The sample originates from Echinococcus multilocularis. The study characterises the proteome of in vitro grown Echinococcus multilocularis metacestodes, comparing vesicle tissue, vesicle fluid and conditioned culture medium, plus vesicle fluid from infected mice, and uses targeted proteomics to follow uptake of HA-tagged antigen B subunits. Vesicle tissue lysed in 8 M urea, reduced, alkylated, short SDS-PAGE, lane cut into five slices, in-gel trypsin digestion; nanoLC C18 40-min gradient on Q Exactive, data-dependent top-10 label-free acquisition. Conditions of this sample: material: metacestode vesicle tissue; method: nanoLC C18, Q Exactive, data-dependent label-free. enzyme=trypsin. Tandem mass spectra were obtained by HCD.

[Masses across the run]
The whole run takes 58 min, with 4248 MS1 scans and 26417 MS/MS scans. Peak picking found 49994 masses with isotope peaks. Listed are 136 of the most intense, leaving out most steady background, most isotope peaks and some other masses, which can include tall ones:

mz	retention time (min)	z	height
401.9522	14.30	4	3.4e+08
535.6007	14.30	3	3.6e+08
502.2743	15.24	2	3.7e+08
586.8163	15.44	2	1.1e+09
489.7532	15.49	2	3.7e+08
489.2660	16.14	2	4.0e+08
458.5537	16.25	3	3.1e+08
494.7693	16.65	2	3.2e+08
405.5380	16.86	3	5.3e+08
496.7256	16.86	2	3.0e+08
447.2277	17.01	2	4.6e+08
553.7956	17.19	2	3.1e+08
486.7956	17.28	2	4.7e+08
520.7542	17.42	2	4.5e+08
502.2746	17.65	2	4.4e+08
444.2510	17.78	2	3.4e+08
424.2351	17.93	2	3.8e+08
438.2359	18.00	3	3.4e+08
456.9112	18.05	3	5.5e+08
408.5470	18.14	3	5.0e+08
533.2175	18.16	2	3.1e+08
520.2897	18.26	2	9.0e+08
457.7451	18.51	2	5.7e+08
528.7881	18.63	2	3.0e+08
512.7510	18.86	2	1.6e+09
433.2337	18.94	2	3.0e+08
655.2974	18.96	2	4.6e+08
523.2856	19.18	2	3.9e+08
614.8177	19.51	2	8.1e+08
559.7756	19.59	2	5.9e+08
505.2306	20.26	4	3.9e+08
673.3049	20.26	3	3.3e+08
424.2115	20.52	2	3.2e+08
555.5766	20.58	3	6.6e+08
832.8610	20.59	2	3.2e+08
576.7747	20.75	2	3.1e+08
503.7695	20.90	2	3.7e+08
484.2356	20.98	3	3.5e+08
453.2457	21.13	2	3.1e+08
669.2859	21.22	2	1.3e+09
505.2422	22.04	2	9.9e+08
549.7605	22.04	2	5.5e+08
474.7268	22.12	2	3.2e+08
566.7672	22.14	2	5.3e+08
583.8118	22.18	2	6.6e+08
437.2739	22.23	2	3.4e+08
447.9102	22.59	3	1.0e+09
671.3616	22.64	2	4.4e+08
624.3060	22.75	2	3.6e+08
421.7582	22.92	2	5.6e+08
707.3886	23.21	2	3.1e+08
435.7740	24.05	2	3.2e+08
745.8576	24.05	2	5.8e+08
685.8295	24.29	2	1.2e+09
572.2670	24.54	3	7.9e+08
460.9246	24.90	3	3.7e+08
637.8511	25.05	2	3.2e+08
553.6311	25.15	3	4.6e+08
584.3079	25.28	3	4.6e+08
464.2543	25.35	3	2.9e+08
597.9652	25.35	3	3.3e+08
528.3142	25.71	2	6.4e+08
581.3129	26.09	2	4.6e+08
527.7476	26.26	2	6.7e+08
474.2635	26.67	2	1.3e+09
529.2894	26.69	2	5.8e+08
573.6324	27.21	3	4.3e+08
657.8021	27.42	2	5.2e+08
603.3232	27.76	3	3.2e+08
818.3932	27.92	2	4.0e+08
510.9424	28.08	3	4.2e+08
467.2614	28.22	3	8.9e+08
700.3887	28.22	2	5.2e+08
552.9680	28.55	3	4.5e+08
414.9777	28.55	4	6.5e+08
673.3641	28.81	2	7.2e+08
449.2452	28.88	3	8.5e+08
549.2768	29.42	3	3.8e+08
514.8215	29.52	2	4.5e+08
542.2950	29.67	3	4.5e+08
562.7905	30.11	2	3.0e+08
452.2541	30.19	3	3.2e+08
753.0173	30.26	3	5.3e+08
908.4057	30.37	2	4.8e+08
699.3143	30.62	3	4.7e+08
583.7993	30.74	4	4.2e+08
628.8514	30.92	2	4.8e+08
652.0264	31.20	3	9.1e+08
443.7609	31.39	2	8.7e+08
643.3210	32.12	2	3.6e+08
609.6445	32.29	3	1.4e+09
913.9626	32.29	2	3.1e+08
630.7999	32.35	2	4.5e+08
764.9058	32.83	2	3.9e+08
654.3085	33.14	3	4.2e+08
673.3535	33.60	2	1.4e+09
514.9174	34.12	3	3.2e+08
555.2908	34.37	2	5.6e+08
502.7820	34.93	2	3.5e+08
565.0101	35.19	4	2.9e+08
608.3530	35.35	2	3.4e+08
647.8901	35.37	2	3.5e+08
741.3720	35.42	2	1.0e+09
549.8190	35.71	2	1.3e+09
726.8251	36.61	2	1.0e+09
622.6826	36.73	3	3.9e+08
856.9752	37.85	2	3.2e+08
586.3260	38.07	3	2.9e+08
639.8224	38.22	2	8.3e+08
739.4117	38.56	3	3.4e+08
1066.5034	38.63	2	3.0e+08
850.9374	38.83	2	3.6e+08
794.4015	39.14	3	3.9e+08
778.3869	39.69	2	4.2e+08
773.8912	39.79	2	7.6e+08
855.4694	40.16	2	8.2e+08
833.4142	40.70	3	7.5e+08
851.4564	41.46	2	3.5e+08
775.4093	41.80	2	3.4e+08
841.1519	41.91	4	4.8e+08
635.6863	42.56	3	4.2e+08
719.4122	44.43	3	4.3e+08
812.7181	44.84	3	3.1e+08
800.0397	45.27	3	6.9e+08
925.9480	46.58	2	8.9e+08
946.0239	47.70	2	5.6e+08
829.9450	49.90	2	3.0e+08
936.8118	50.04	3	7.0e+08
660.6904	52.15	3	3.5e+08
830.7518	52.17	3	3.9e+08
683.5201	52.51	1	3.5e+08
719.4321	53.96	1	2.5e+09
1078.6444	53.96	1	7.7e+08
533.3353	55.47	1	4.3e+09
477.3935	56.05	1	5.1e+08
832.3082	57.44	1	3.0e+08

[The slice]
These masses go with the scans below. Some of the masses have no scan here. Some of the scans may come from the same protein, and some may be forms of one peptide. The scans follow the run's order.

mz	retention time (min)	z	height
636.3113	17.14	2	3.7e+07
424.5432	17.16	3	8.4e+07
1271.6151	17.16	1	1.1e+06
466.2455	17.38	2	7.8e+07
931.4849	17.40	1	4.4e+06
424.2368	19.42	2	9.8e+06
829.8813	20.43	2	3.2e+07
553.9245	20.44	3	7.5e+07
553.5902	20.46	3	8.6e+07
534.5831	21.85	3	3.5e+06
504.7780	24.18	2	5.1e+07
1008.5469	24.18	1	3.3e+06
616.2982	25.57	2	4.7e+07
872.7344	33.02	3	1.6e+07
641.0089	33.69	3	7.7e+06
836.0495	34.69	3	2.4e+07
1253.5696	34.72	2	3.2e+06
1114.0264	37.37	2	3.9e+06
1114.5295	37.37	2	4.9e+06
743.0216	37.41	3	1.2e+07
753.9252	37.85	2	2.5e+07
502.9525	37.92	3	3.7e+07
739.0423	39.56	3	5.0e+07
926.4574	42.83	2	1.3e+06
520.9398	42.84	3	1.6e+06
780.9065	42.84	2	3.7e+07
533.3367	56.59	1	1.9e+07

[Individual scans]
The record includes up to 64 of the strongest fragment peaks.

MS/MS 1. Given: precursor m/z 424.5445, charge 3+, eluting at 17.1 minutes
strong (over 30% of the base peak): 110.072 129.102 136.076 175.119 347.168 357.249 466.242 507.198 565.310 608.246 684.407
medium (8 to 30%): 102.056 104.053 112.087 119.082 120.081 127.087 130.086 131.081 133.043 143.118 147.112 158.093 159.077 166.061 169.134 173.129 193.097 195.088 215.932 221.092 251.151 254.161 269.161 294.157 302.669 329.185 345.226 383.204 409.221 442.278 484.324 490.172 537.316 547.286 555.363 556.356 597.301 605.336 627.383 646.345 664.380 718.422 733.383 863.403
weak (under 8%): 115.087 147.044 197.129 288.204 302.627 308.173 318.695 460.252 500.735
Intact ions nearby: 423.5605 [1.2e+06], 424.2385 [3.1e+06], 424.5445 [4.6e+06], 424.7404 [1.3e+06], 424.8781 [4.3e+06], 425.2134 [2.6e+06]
Candidate peptides:
  SAIHGVVTC(cam)GDR	almost certain
Protein: Actin interacting protein 1 (EmuJ_000994400, A0A068YBR6)
Annotation: immonium H (110.072), immonium R-NH3 (112.087), a2+ (131.081), immonium C(cam) (133.043), y1-NH3+ (158.093), b2+ (159.077), y1+ (175.119), int HGV (294.157), int IHG (308.173), y3+ (347.168), b4+ (409.221), b5+ (466.242), y4-NH3+ (490.172), y9++ (500.735), y4+ (507.198), a6+ (537.316), b6+ (565.310), y5+ (608.246), b7+ (664.380), y8+ (863.403)

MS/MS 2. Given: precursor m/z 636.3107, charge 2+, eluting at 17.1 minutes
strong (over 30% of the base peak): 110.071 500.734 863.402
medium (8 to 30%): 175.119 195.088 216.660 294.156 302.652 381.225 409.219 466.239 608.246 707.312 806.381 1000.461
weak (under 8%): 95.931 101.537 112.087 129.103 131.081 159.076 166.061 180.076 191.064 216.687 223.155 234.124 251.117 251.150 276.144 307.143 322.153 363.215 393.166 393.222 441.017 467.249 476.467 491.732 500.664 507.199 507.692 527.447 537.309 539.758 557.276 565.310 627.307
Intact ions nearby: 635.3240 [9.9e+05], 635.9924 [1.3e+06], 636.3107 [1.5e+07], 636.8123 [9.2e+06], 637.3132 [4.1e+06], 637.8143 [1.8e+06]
The same neutral mass as scan 1, in a different charge state and at about the same time. The peaks in common include that scan's b4+, b5+, b6+, y1+, y4+, y5+, y8+ and y9++.
Candidate peptides:
  SAIHGVVTC(cam)GDR	almost certain
Protein: Actin interacting protein 1 (EmuJ_000994400, A0A068YBR6)
Annotation: immonium H (110.071), immonium R-NH3 (112.087), a2+ (131.081), b2+ (159.076), y1+ (175.119), int HG (195.088), int IH-CO (223.155), int IH (251.150), int HGV (294.156), a4+ (381.225), int HGVV (393.222), b4+ (409.219), b5+ (466.239), y9-H2O++ (491.732), y9++ (500.734), y4+ (507.199), y10++ (557.276), b6+ (565.310), y5+ (608.246), parent-H2O++ (627.307), y6+ (707.312), y7+ (806.381), y8+ (863.402), y9+ (1000.461)

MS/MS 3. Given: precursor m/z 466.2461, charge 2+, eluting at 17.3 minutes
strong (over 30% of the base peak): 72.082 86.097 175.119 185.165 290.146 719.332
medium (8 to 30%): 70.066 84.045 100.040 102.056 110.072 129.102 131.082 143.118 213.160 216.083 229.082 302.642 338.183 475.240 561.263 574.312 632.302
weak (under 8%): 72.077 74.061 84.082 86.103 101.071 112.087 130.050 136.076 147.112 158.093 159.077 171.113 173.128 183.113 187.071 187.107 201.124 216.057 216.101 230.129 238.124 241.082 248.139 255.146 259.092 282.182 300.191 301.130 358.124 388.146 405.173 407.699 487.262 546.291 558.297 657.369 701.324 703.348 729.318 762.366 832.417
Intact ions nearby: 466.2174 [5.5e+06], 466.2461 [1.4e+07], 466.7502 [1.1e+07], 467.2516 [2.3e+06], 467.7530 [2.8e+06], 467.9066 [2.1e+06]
Candidate peptides:
  VLSAGVDDR	almost certain
Protein: Actin interacting protein 1 (EmuJ_000994400, A0A068YBR6)
Annotation: immonium V (72.082), immonium L/I (86.097), immonium R-NH3 (112.087), int SA-CO (131.082), y1-NH3+ (158.093), int SA (159.077), int LS-CO (173.128), y1+ (175.119), int LS-H2O (183.113), a2+ (185.165), int LS (201.124), b2+ (213.160), b3-H2O+ (282.182), y2+ (290.146), b3+ (300.191), y3-NH3+ (388.146), y3+ (405.173), y5+ (561.263), y6+ (632.302), y7-H2O+ (701.324), y7+ (719.332), y8+ (832.417)

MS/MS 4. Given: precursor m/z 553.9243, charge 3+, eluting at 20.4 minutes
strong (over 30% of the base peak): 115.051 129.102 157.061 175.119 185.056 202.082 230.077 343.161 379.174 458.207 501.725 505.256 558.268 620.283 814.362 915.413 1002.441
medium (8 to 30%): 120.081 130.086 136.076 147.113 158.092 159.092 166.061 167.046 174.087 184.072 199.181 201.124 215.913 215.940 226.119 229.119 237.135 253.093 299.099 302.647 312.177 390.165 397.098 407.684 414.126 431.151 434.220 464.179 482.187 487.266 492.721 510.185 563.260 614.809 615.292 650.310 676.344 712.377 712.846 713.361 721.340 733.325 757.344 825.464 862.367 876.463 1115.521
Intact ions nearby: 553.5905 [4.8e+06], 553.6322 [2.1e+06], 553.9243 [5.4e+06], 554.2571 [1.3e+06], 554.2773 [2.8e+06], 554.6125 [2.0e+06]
Candidate peptides:
  SNNDLISTGHDAC(cam)VR at M+1	almost certain
Protein: Actin interacting protein 1 (EmuJ_000994400, A0A068YBR6)
Annotation: y1-NH3+ (158.092), a2+ (174.087), y1+ (175.119), b2-H2O+ (184.072), b2-NH3+ (185.056), int IS (201.124), b2+ (202.082), int DL (229.119), int ND (230.077), int HD (253.093), b3-NH3+ (299.099), int NDL (343.161), y6++ (379.174), y7++ (407.684), b4-NH3+ (414.126), b4+ (431.151), y3+ (434.220), y8++ (458.207), y9-H2O++ (492.721), y9++ (501.725), y4+ (505.256), y10++ (558.268), y11++ (614.809), y5+ (620.283), y6+ (757.344), y7+ (814.362), y8+ (915.413), y9+ (1002.441), y10+ (1115.521)

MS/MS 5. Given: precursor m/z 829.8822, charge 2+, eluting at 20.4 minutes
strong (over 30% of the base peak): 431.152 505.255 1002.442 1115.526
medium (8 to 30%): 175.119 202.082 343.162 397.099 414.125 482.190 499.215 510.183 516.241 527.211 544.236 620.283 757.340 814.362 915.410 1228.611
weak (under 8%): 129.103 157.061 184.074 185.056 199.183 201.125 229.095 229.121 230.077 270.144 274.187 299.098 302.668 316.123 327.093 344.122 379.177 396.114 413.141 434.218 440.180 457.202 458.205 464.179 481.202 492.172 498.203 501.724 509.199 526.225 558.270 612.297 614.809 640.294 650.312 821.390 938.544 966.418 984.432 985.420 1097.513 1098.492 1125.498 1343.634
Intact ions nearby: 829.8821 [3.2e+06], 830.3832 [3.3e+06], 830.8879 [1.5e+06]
Candidate peptides:
  SNNDLISTGHDAC(cam)VR	almost certain
Protein: Actin interacting protein 1 (EmuJ_000994400, A0A068YBR6)
Annotation: y1+ (175.119), b2-H2O+ (184.074), b2-NH3+ (185.056), int IS (201.125), b2+ (202.082), int NN (229.095), int DL (229.121), int ND (230.077), y2+ (274.187), b3-NH3+ (299.098), b3+ (316.123), int NDL (343.162), int NND (344.122), b4-H2O+ (413.141), b4-NH3+ (414.125), b4+ (431.152), y3+ (434.218), int NNDL (457.202), y8++ (458.205), y9++ (501.724), y4+ (505.255), a5+ (516.241), b5-H2O+ (526.225), b5-NH3+ (527.211), b5+ (544.236), y10++ (558.270), y11++ (614.809), y5+ (620.283), b6-NH3+ (640.294), y6+ (757.340), y7+ (814.362), y8+ (915.410), y9-H2O+ (984.432), y9-NH3+ (985.420), y9+ (1002.442), y10-H2O+ (1097.513), y10-NH3+ (1098.492), y10+ (1115.526), y11+ (1228.611), y12+ (1343.634)

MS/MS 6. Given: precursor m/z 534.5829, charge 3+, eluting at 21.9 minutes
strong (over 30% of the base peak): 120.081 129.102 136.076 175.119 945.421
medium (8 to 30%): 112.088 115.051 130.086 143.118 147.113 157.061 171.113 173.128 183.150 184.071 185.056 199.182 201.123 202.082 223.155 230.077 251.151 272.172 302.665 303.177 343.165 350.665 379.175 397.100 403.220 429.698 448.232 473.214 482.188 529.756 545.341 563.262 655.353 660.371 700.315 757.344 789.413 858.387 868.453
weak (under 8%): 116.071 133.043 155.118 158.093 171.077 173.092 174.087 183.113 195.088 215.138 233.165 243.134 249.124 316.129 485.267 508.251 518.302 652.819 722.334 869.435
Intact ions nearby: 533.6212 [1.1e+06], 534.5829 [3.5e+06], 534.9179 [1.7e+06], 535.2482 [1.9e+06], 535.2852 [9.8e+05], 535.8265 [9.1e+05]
Relative to scan 5, this peptide measures about 57.02 Da lighter. Shared peaks include that scan's b2+ and y1+. Moved by the same mass: scan 5's y4+ to 448.232, y5+ to 563.262, y6+ to 700.315, y7+ to 757.344, y8+ to 858.387.
Candidate peptides:
  SNNDLISTGHDACVR	almost certain
Protein: Actin interacting protein 1 (EmuJ_000994400, A0A068YBR6)
Annotation: immonium R-NH3 (112.088), y1-NH3+ (158.093), a2+ (174.087), y1+ (175.119), b2-H2O+ (184.071), b2-NH3+ (185.056), b2+ (202.082), y6++ (350.665), y7++ (379.175), y8++ (429.698), y4+ (448.232), y9++ (473.214), y10++ (529.756), y5+ (563.262), y6+ (700.315), y7+ (757.344), y8+ (858.387), y9+ (945.421)

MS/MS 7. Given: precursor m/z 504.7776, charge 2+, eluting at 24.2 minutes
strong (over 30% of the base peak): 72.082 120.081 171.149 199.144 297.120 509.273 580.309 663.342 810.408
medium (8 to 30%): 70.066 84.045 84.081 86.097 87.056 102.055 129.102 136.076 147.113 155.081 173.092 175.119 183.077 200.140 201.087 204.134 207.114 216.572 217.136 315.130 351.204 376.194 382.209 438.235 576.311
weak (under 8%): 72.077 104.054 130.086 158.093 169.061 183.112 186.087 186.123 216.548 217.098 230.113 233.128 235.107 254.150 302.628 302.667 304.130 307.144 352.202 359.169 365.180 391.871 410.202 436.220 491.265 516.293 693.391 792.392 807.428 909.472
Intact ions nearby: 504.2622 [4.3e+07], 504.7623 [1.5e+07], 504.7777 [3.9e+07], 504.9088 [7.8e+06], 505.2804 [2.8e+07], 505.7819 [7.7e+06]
Candidate peptides:
  VVFSSLSNR	almost certain
Protein: Actin interacting protein 1 (EmuJ_000994400, A0A068YBR6)
Annotation: immonium V (72.082), immonium L/I (86.097), immonium N (87.056), immonium F (120.081), y1-NH3+ (158.093), a2+ (171.149), y1+ (175.119), b2+ (199.144), int FS-CO (207.114), int FS-H2O (217.098), int FS (235.107), y3-NH3+ (359.169), y3+ (376.194), y5+ (576.311), y6+ (663.342), y7-H2O+ (792.392), y7+ (810.408), y8+ (909.472)
Probably mixed in: EANLAASFGK, 2+, precursor 504.26. Ions: y1+ (147.113), b2+ (201.087), y2+ (204.134), b3+ (315.130), y3+ (351.204), y4+ (438.235), y5+ (509.273), y6+ (580.309), y7+ (693.391)

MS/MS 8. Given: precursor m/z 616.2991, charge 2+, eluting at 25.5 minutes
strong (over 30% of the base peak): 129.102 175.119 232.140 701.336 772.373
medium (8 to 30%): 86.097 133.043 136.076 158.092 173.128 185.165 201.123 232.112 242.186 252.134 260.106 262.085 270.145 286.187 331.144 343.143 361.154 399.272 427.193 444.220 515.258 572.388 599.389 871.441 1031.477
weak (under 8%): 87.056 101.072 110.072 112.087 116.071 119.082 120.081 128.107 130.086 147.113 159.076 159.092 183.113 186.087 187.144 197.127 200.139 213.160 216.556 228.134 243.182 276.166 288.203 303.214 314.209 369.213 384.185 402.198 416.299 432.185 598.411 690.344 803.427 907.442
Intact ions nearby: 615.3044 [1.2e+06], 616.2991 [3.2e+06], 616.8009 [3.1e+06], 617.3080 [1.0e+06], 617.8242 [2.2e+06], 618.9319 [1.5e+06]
Candidate peptides:
  VTC(cam)VAWAPDGR	almost certain
Protein: Actin interacting protein 1 (EmuJ_000994400, A0A068YBR6)
Annotation: immonium R-NH3 (112.087), immonium C(cam) (133.043), y1-NH3+ (158.092), immonium W (159.092), a2+ (173.128), y1+ (175.119), b2-H2O+ (183.113), b2+ (201.123), int C(cam)V-CO (232.112), y2+ (232.140), int C(cam)V (260.106), int TC(cam) (262.085), int C(cam)VA (331.144), b3-H2O+ (343.143), b3+ (361.154), y4-NH3+ (427.193), y4+ (444.220), y5+ (515.258), y6+ (701.336), y7+ (772.373), y8+ (871.441), y9+ (1031.477)

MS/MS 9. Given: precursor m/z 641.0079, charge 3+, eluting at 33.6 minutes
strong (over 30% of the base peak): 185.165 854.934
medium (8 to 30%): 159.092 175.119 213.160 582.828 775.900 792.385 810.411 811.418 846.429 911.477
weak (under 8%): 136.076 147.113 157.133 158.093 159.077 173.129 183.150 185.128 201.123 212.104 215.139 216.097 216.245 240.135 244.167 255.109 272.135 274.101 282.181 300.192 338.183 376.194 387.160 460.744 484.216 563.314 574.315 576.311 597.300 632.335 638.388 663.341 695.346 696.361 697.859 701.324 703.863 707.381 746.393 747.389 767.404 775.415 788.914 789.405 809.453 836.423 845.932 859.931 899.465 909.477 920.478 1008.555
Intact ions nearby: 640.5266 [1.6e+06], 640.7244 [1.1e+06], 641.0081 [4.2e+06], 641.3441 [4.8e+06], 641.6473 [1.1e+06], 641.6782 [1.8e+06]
Against scan 7, this peptide measures about 912.46 Da heavier. The peaks in common include scan 7's y1+, y3+, y5+, y6+, y7+ and y8+.
Candidate peptides:
  VLSAGVDDRVVFSSLSNR	almost certain
Protein: Actin interacting protein 1 (EmuJ_000994400, A0A068YBR6)
Annotation: y1-NH3+ (158.093), int SA (159.077), int LS-CO (173.129), y1+ (175.119), a2+ (185.165), int LS (201.123), b2+ (213.160), int SAG (216.097), y2-NH3+ (272.135), b3-H2O+ (282.181), b3+ (300.192), y3+ (376.194), int DDR (387.160), y10-NH3++ (574.315), y5+ (576.311), y10++ (582.828), y6+ (663.341), y12++ (697.859), y13++ (747.389), y14++ (775.900), y7+ (810.411), y15++ (811.418), y16-H2O++ (845.932), y16-NH3++ (846.429), y16++ (854.934), y8+ (909.477), y17++ (911.477), y9+ (1008.555)

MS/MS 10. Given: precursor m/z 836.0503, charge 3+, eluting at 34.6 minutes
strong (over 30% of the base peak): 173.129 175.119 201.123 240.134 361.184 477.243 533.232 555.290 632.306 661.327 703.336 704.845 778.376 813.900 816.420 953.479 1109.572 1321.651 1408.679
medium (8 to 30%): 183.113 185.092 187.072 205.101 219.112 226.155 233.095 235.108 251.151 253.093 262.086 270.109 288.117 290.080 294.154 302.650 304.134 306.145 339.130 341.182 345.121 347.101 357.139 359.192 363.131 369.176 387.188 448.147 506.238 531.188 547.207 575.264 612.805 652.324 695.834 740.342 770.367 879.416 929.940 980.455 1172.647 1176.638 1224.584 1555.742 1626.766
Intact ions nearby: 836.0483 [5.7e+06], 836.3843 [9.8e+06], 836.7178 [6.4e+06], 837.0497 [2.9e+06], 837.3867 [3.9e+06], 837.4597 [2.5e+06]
Candidate peptides:
  VTGEC(cam)TTMAFSPDGVHLAVGDADR	almost certain
Protein: Actin interacting protein 1 (EmuJ_000994400, A0A068YBR6)
Annotation: a2+ (173.129), y1+ (175.119), b2-H2O+ (183.113), int SP (185.092), int GE (187.072), b2+ (201.123), int TM-CO (205.101), int AF (219.112), int TM (233.095), int FS (235.108), b3-H2O+ (240.134), int HL (251.151), int C(cam)T (262.086), int PDG (270.109), int TGE (288.117), int EC(cam) (290.080), int GVH (294.154), int TMA (304.134), int AFS (306.145), int C(cam)TT-H2O (345.121), int GEC(cam) (347.101), int SPDG (357.139), a4+ (359.192), y3+ (361.184), int C(cam)TT (363.131), b4-H2O+ (369.176), b4+ (387.188), int TGEC(cam) (448.147), y9++ (477.243), int PDGVH (506.238), y5+ (533.232), y11++ (555.290), y12++ (612.805), y6+ (632.306), y13-H2O++ (652.324), y13++ (661.327), y14-H2O++ (695.834), y7+ (703.336), y14++ (704.845), y15++ (778.376), y16++ (813.900), y8+ (816.420), y17++ (879.416), y18++ (929.940), y9+ (953.479), y19++ (980.455), y11+ (1109.572), y12+ (1224.584), y13+ (1321.651), y14+ (1408.679), y15+ (1555.742), y16+ (1626.766)

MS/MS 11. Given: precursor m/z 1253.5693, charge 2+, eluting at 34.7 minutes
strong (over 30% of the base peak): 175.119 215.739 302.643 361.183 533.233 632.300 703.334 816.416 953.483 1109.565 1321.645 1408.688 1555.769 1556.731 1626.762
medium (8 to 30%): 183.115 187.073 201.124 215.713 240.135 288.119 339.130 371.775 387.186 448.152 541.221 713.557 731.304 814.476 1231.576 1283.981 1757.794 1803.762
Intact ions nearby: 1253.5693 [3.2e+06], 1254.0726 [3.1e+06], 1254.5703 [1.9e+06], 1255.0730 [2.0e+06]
Same neutral mass as scan 10, in a different charge state and at about the same time. The peaks in common include scan 10's y7+, y8+, y9+, y11+, y13+, y14+, y15+ and y16+.
Candidate peptides:
  VTGEC(cam)TTMAFSPDGVHLAVGDADR	almost certain
Protein: Actin interacting protein 1 (EmuJ_000994400, A0A068YBR6)
Annotation: y1+ (175.119), b2-H2O+ (183.115), int GE (187.073), b2+ (201.124), b3-H2O+ (240.135), int TGE (288.119), y3+ (361.183), b4+ (387.186), int TGEC(cam) (448.152), y5+ (533.233), y6+ (632.300), y7+ (703.334), b7-H2O+ (731.304), y8+ (816.416), y9+ (953.483), y11+ (1109.565), y13+ (1321.645), y14+ (1408.688), y15+ (1555.769), y16+ (1626.762), y17+ (1757.794)

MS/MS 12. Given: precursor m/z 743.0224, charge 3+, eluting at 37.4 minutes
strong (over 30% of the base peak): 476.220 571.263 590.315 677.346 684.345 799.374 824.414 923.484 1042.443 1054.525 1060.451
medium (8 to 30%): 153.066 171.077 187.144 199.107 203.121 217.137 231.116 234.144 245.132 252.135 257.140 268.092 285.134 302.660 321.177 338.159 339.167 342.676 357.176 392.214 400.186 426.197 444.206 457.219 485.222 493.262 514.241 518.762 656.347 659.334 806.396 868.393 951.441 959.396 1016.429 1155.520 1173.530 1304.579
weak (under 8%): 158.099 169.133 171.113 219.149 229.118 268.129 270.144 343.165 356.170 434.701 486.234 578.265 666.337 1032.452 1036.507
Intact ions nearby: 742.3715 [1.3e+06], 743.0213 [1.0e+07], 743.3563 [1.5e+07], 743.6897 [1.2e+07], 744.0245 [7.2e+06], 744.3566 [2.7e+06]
Candidate peptides:
  HFATGGLDC(cam)TIMVFSPTASSK	almost certain
Protein: Actin interacting protein 1 (EmuJ_000994400, A0A068YBR6)
Annotation: int GL (171.113), int PT (199.107), int MV-CO (203.121), int IM-CO (217.137), int LD (229.118), int MV (231.116), y2+ (234.144), int IM (245.132), int PTA-H2O (252.135), a2+ (257.140), int PTA (270.144), b2+ (285.134), y3+ (321.177), b3-H2O+ (338.159), b7++ (342.676), b3+ (356.170), int SPTA (357.176), y4+ (392.214), b8++ (400.186), int PTASS (444.206), b4+ (457.219), y5+ (493.262), b5+ (514.241), y10-H2O++ (518.762), b6+ (571.263), b11-H2O++ (578.265), y6+ (590.315), a7+ (656.347), y7-H2O+ (659.334), b7-H2O+ (666.337), y7+ (677.346), b7+ (684.345), b8+ (799.374), y8-H2O+ (806.396), y8+ (824.414), y9+ (923.484), b9+ (959.396), a10+ (1032.452), y10-H2O+ (1036.507), b10-H2O+ (1042.443), y10+ (1054.525), b10+ (1060.451), b11-H2O+ (1155.520), b11+ (1173.530), b12+ (1304.579)

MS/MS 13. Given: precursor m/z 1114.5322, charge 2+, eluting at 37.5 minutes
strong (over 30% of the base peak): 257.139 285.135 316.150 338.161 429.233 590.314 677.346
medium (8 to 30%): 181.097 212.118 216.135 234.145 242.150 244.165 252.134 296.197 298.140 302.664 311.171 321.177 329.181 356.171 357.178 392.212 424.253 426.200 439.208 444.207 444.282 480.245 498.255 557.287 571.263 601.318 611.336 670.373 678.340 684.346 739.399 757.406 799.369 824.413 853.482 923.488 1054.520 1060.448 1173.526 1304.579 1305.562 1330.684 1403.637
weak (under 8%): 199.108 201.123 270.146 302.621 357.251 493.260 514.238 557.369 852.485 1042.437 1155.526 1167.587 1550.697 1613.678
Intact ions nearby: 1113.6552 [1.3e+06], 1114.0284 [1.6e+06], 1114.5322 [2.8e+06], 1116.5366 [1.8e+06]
Candidate peptides:
  HFATGGLDC(cam)TIMVFSPTASSK at M+1	almost certain
Protein: Actin interacting protein 1 (EmuJ_000994400, A0A068YBR6)
Annotation: int PT-H2O (181.097), int PT (199.108), y2-H2O+ (216.135), y2+ (234.145), int PTA-H2O (252.134), a2+ (257.139), int PTA (270.146), b2+ (285.135), y3+ (321.177), int TGGL (329.181), b3-H2O+ (338.161), b3+ (356.171), int SPTA (357.178), y4+ (392.212), b4-H2O+ (439.208), int PTASS (444.207), y5+ (493.260), b5+ (514.238), b6+ (571.263), y6+ (590.314), y7+ (677.346), b7+ (684.346), b8+ (799.369), y8+ (824.413), y9+ (923.488), b10-H2O+ (1042.437), y10+ (1054.520), b10+ (1060.448), b11-H2O+ (1155.526), b11+ (1173.526), b12+ (1304.579), b13+ (1403.637), b14+ (1550.697)

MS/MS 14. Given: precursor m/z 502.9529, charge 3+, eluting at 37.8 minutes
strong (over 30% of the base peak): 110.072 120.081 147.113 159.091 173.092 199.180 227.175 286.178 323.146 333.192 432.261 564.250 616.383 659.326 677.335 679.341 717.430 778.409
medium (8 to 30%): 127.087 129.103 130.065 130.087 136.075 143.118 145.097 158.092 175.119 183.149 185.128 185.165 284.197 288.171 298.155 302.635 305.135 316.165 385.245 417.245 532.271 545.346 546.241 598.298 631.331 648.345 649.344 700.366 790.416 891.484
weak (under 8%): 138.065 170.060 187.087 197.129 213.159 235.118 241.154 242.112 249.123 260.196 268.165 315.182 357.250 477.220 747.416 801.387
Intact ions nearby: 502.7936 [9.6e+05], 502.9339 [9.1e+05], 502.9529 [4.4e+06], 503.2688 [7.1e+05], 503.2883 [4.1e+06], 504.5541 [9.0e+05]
Candidate peptides:
  NAHPGSLITALVWK	almost certain
Protein: Actin interacting protein 1 (EmuJ_000994400, A0A068YBR6)
Annotation: immonium H (110.072), y1-H2O+ (129.103), y1-NH3+ (130.087), int TA-CO (145.097), y1+ (147.113), a2+ (158.092), immonium W (159.091), int TA (173.092), int AL (185.128), int LV-CO (185.165), int LV (213.159), int HP (235.118), int PGS (242.112), int ITA-H2O (268.165), int ALV (284.197), int ITA (286.178), b3-H2O+ (305.135), y2-H2O+ (315.182), y2-NH3+ (316.165), b3+ (323.146), y2+ (333.192), int TALV (385.245), y3+ (432.261), b5+ (477.220), y4+ (545.346), b6-H2O+ (546.241), b6+ (564.250), y5+ (616.383), a7+ (649.344), b7-H2O+ (659.326), b7+ (677.335), y6+ (717.430), b8+ (790.416)
Probably mixed in: LLVFDLER, 2+, precursor 502.79. Ions: y1+ (175.119), b2+ (227.175), y3+ (417.245), y4+ (532.271), y5+ (679.341), y6+ (778.409)

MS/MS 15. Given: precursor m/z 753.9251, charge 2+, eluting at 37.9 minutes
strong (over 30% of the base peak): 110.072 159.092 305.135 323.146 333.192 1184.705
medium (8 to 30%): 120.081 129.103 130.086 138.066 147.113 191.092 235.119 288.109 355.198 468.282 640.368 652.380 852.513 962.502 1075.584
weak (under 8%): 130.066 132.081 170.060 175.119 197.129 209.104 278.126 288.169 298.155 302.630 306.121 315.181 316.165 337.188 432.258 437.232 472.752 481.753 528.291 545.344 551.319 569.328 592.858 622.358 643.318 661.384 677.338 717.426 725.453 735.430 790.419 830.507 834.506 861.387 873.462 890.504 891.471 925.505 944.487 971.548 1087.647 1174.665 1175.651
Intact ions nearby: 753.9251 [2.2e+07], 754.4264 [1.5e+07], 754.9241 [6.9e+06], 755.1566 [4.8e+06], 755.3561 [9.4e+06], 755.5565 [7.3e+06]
The same neutral mass as scan 14, at another charge and at about the same time. The peaks in common include scan 14's b3+, b7+, b8+, y1+, y2+, y3+, y4+ and y6+.
Candidate peptides:
  NAHPGSLITALVWK	almost certain
Protein: Actin interacting protein 1 (EmuJ_000994400, A0A068YBR6)
Annotation: immonium H (110.072), y1-H2O+ (129.103), y1-NH3+ (130.086), y1+ (147.113), immonium W (159.092), int AH (209.104), int HP (235.119), b3-H2O+ (305.135), b3-NH3+ (306.121), y2-H2O+ (315.181), y2-NH3+ (316.165), b3+ (323.146), y2+ (333.192), int PGSL (355.198), y3+ (432.258), b9-H2O++ (437.232), int PGSLI (468.282), b10-H2O++ (472.752), b10++ (481.753), y4+ (545.344), int PGSLIT (569.328), y11++ (592.858), y12-H2O++ (652.380), y12++ (661.384), b7+ (677.338), y6+ (717.426), b8+ (790.419), y7+ (830.507), b9-H2O+ (873.462), b9+ (891.471), b10-H2O+ (944.487), b10+ (962.502), b11+ (1075.584), y10+ (1087.647), b12+ (1174.665), y11+ (1184.705)

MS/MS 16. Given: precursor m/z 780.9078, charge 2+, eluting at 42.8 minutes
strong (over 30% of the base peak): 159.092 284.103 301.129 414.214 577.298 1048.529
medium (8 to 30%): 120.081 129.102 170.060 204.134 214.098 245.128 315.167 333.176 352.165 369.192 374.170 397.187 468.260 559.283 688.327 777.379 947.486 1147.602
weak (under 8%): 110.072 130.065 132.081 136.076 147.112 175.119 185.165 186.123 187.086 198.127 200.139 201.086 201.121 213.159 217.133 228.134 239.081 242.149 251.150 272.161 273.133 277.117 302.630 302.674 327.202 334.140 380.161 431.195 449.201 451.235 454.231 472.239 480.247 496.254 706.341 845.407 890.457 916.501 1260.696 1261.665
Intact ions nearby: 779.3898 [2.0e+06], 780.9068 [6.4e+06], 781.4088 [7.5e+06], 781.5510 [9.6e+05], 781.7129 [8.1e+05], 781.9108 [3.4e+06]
Candidate peptides:
  WNLVTGLAEPFEGK	almost certain
Protein: Actin interacting protein 1 (EmuJ_000994400, A0A068YBR6)
Annotation: immonium F (120.081), y1-H2O+ (129.102), y1+ (147.112), immonium W (159.092), int LV-CO (185.165), y2-H2O+ (186.123), int NL-CO (200.139), int AE (201.086), y2+ (204.134), int LV (213.159), int PF-CO (217.133), int NL (228.134), int GLA (242.149), int PF (245.128), int TGL (272.161), a2+ (273.133), int FE (277.117), b2-NH3+ (284.103), b2+ (301.129), y3-H2O+ (315.167), int NLV (327.202), y3+ (333.176), int FEG (334.140), int EPF (374.170), b3-NH3+ (397.187), b3+ (414.214), int PFEG (431.195), y4+ (480.247), b4-NH3+ (496.254), y5-H2O+ (559.283), y5+ (577.298), y6-H2O+ (688.327), y6+ (706.341), y7+ (777.379), y8+ (890.457), y9+ (947.486), y10+ (1048.529), y11+ (1147.602), y12+ (1260.696)

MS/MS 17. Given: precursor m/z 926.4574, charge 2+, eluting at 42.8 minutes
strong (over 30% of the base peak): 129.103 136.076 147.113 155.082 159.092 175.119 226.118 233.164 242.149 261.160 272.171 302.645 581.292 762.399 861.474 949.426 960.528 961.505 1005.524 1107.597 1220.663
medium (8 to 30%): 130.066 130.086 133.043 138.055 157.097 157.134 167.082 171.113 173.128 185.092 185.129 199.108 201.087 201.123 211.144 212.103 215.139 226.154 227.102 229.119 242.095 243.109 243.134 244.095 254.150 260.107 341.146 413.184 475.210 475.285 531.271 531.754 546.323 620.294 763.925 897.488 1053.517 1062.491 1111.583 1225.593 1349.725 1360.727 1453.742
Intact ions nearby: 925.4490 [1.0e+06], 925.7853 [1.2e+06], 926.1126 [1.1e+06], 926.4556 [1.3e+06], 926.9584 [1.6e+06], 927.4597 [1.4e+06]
Candidate peptides:
  ADGC(cam)VELFVVSEAGGTLK	almost certain
Protein: Actin interacting protein 1 (EmuJ_000994400, A0A068YBR6)
Annotation: y1-H2O+ (129.103), y1-NH3+ (130.086), immonium C(cam) (133.043), y1+ (147.113), b3+ (244.095), y5+ (475.285), y6+ (546.323), y8+ (762.399), y9+ (861.474), y10+ (960.528), y11+ (1107.597), y13+ (1349.725)

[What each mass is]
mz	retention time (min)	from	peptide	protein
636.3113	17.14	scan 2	SAIHGVVTC(cam)GDR	Actin interacting protein 1 (A0A068YBR6)
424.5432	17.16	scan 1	SAIHGVVTC(cam)GDR	Actin interacting protein 1 (A0A068YBR6)
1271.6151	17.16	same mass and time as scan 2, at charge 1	SAIHGVVTC(cam)GDR	Actin interacting protein 1 (A0A068YBR6)
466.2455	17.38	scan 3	VLSAGVDDR	Actin interacting protein 1 (A0A068YBR6)
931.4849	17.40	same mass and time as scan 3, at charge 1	VLSAGVDDR	Actin interacting protein 1 (A0A068YBR6)
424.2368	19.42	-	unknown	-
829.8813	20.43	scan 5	SNNDLISTGHDAC(cam)VR	Actin interacting protein 1 (A0A068YBR6)
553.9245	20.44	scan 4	SNNDLISTGHDAC(cam)VR at M+1	Actin interacting protein 1 (A0A068YBR6)
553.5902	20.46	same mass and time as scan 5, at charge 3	SNNDLISTGHDAC(cam)VR	Actin interacting protein 1 (A0A068YBR6)
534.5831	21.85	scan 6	SNNDLISTGHDACVR	Actin interacting protein 1 (A0A068YBR6)
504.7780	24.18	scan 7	VVFSSLSNR	Actin interacting protein 1 (A0A068YBR6)
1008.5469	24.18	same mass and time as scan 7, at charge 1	VVFSSLSNR	Actin interacting protein 1 (A0A068YBR6)
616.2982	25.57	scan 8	VTC(cam)VAWAPDGR	Actin interacting protein 1 (A0A068YBR6)
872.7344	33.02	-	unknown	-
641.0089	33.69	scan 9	VLSAGVDDRVVFSSLSNR	Actin interacting protein 1 (A0A068YBR6)
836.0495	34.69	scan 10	VTGEC(cam)TTMAFSPDGVHLAVGDADR	Actin interacting protein 1 (A0A068YBR6)
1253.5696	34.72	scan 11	VTGEC(cam)TTMAFSPDGVHLAVGDADR	Actin interacting protein 1 (A0A068YBR6)
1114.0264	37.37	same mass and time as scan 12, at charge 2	HFATGGLDC(cam)TIMVFSPTASSK	Actin interacting protein 1 (A0A068YBR6)
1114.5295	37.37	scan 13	HFATGGLDC(cam)TIMVFSPTASSK at M+1	Actin interacting protein 1 (A0A068YBR6)
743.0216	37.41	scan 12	HFATGGLDC(cam)TIMVFSPTASSK	Actin interacting protein 1 (A0A068YBR6)
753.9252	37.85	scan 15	NAHPGSLITALVWK	Actin interacting protein 1 (A0A068YBR6)
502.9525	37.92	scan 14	NAHPGSLITALVWK	Actin interacting protein 1 (A0A068YBR6)
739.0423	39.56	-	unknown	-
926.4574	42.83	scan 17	ADGC(cam)VELFVVSEAGGTLK	Actin interacting protein 1 (A0A068YBR6)
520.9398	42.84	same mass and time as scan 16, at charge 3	WNLVTGLAEPFEGK	Actin interacting protein 1 (A0A068YBR6)
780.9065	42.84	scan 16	WNLVTGLAEPFEGK	Actin interacting protein 1 (A0A068YBR6)
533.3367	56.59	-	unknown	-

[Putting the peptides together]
- Scans 1, 2, 3, 4, 5, 6, 7, 8, 9, 10, 11, 12, 13, 14, 15, 16 and 17: 11 peptides of Actin interacting protein 1 (EmuJ_000994400, A0A068YBR6). These scans cover residues 350-363, 368-397, 469-486, 494-517, 547-578 and 584-612 of its 617 residues.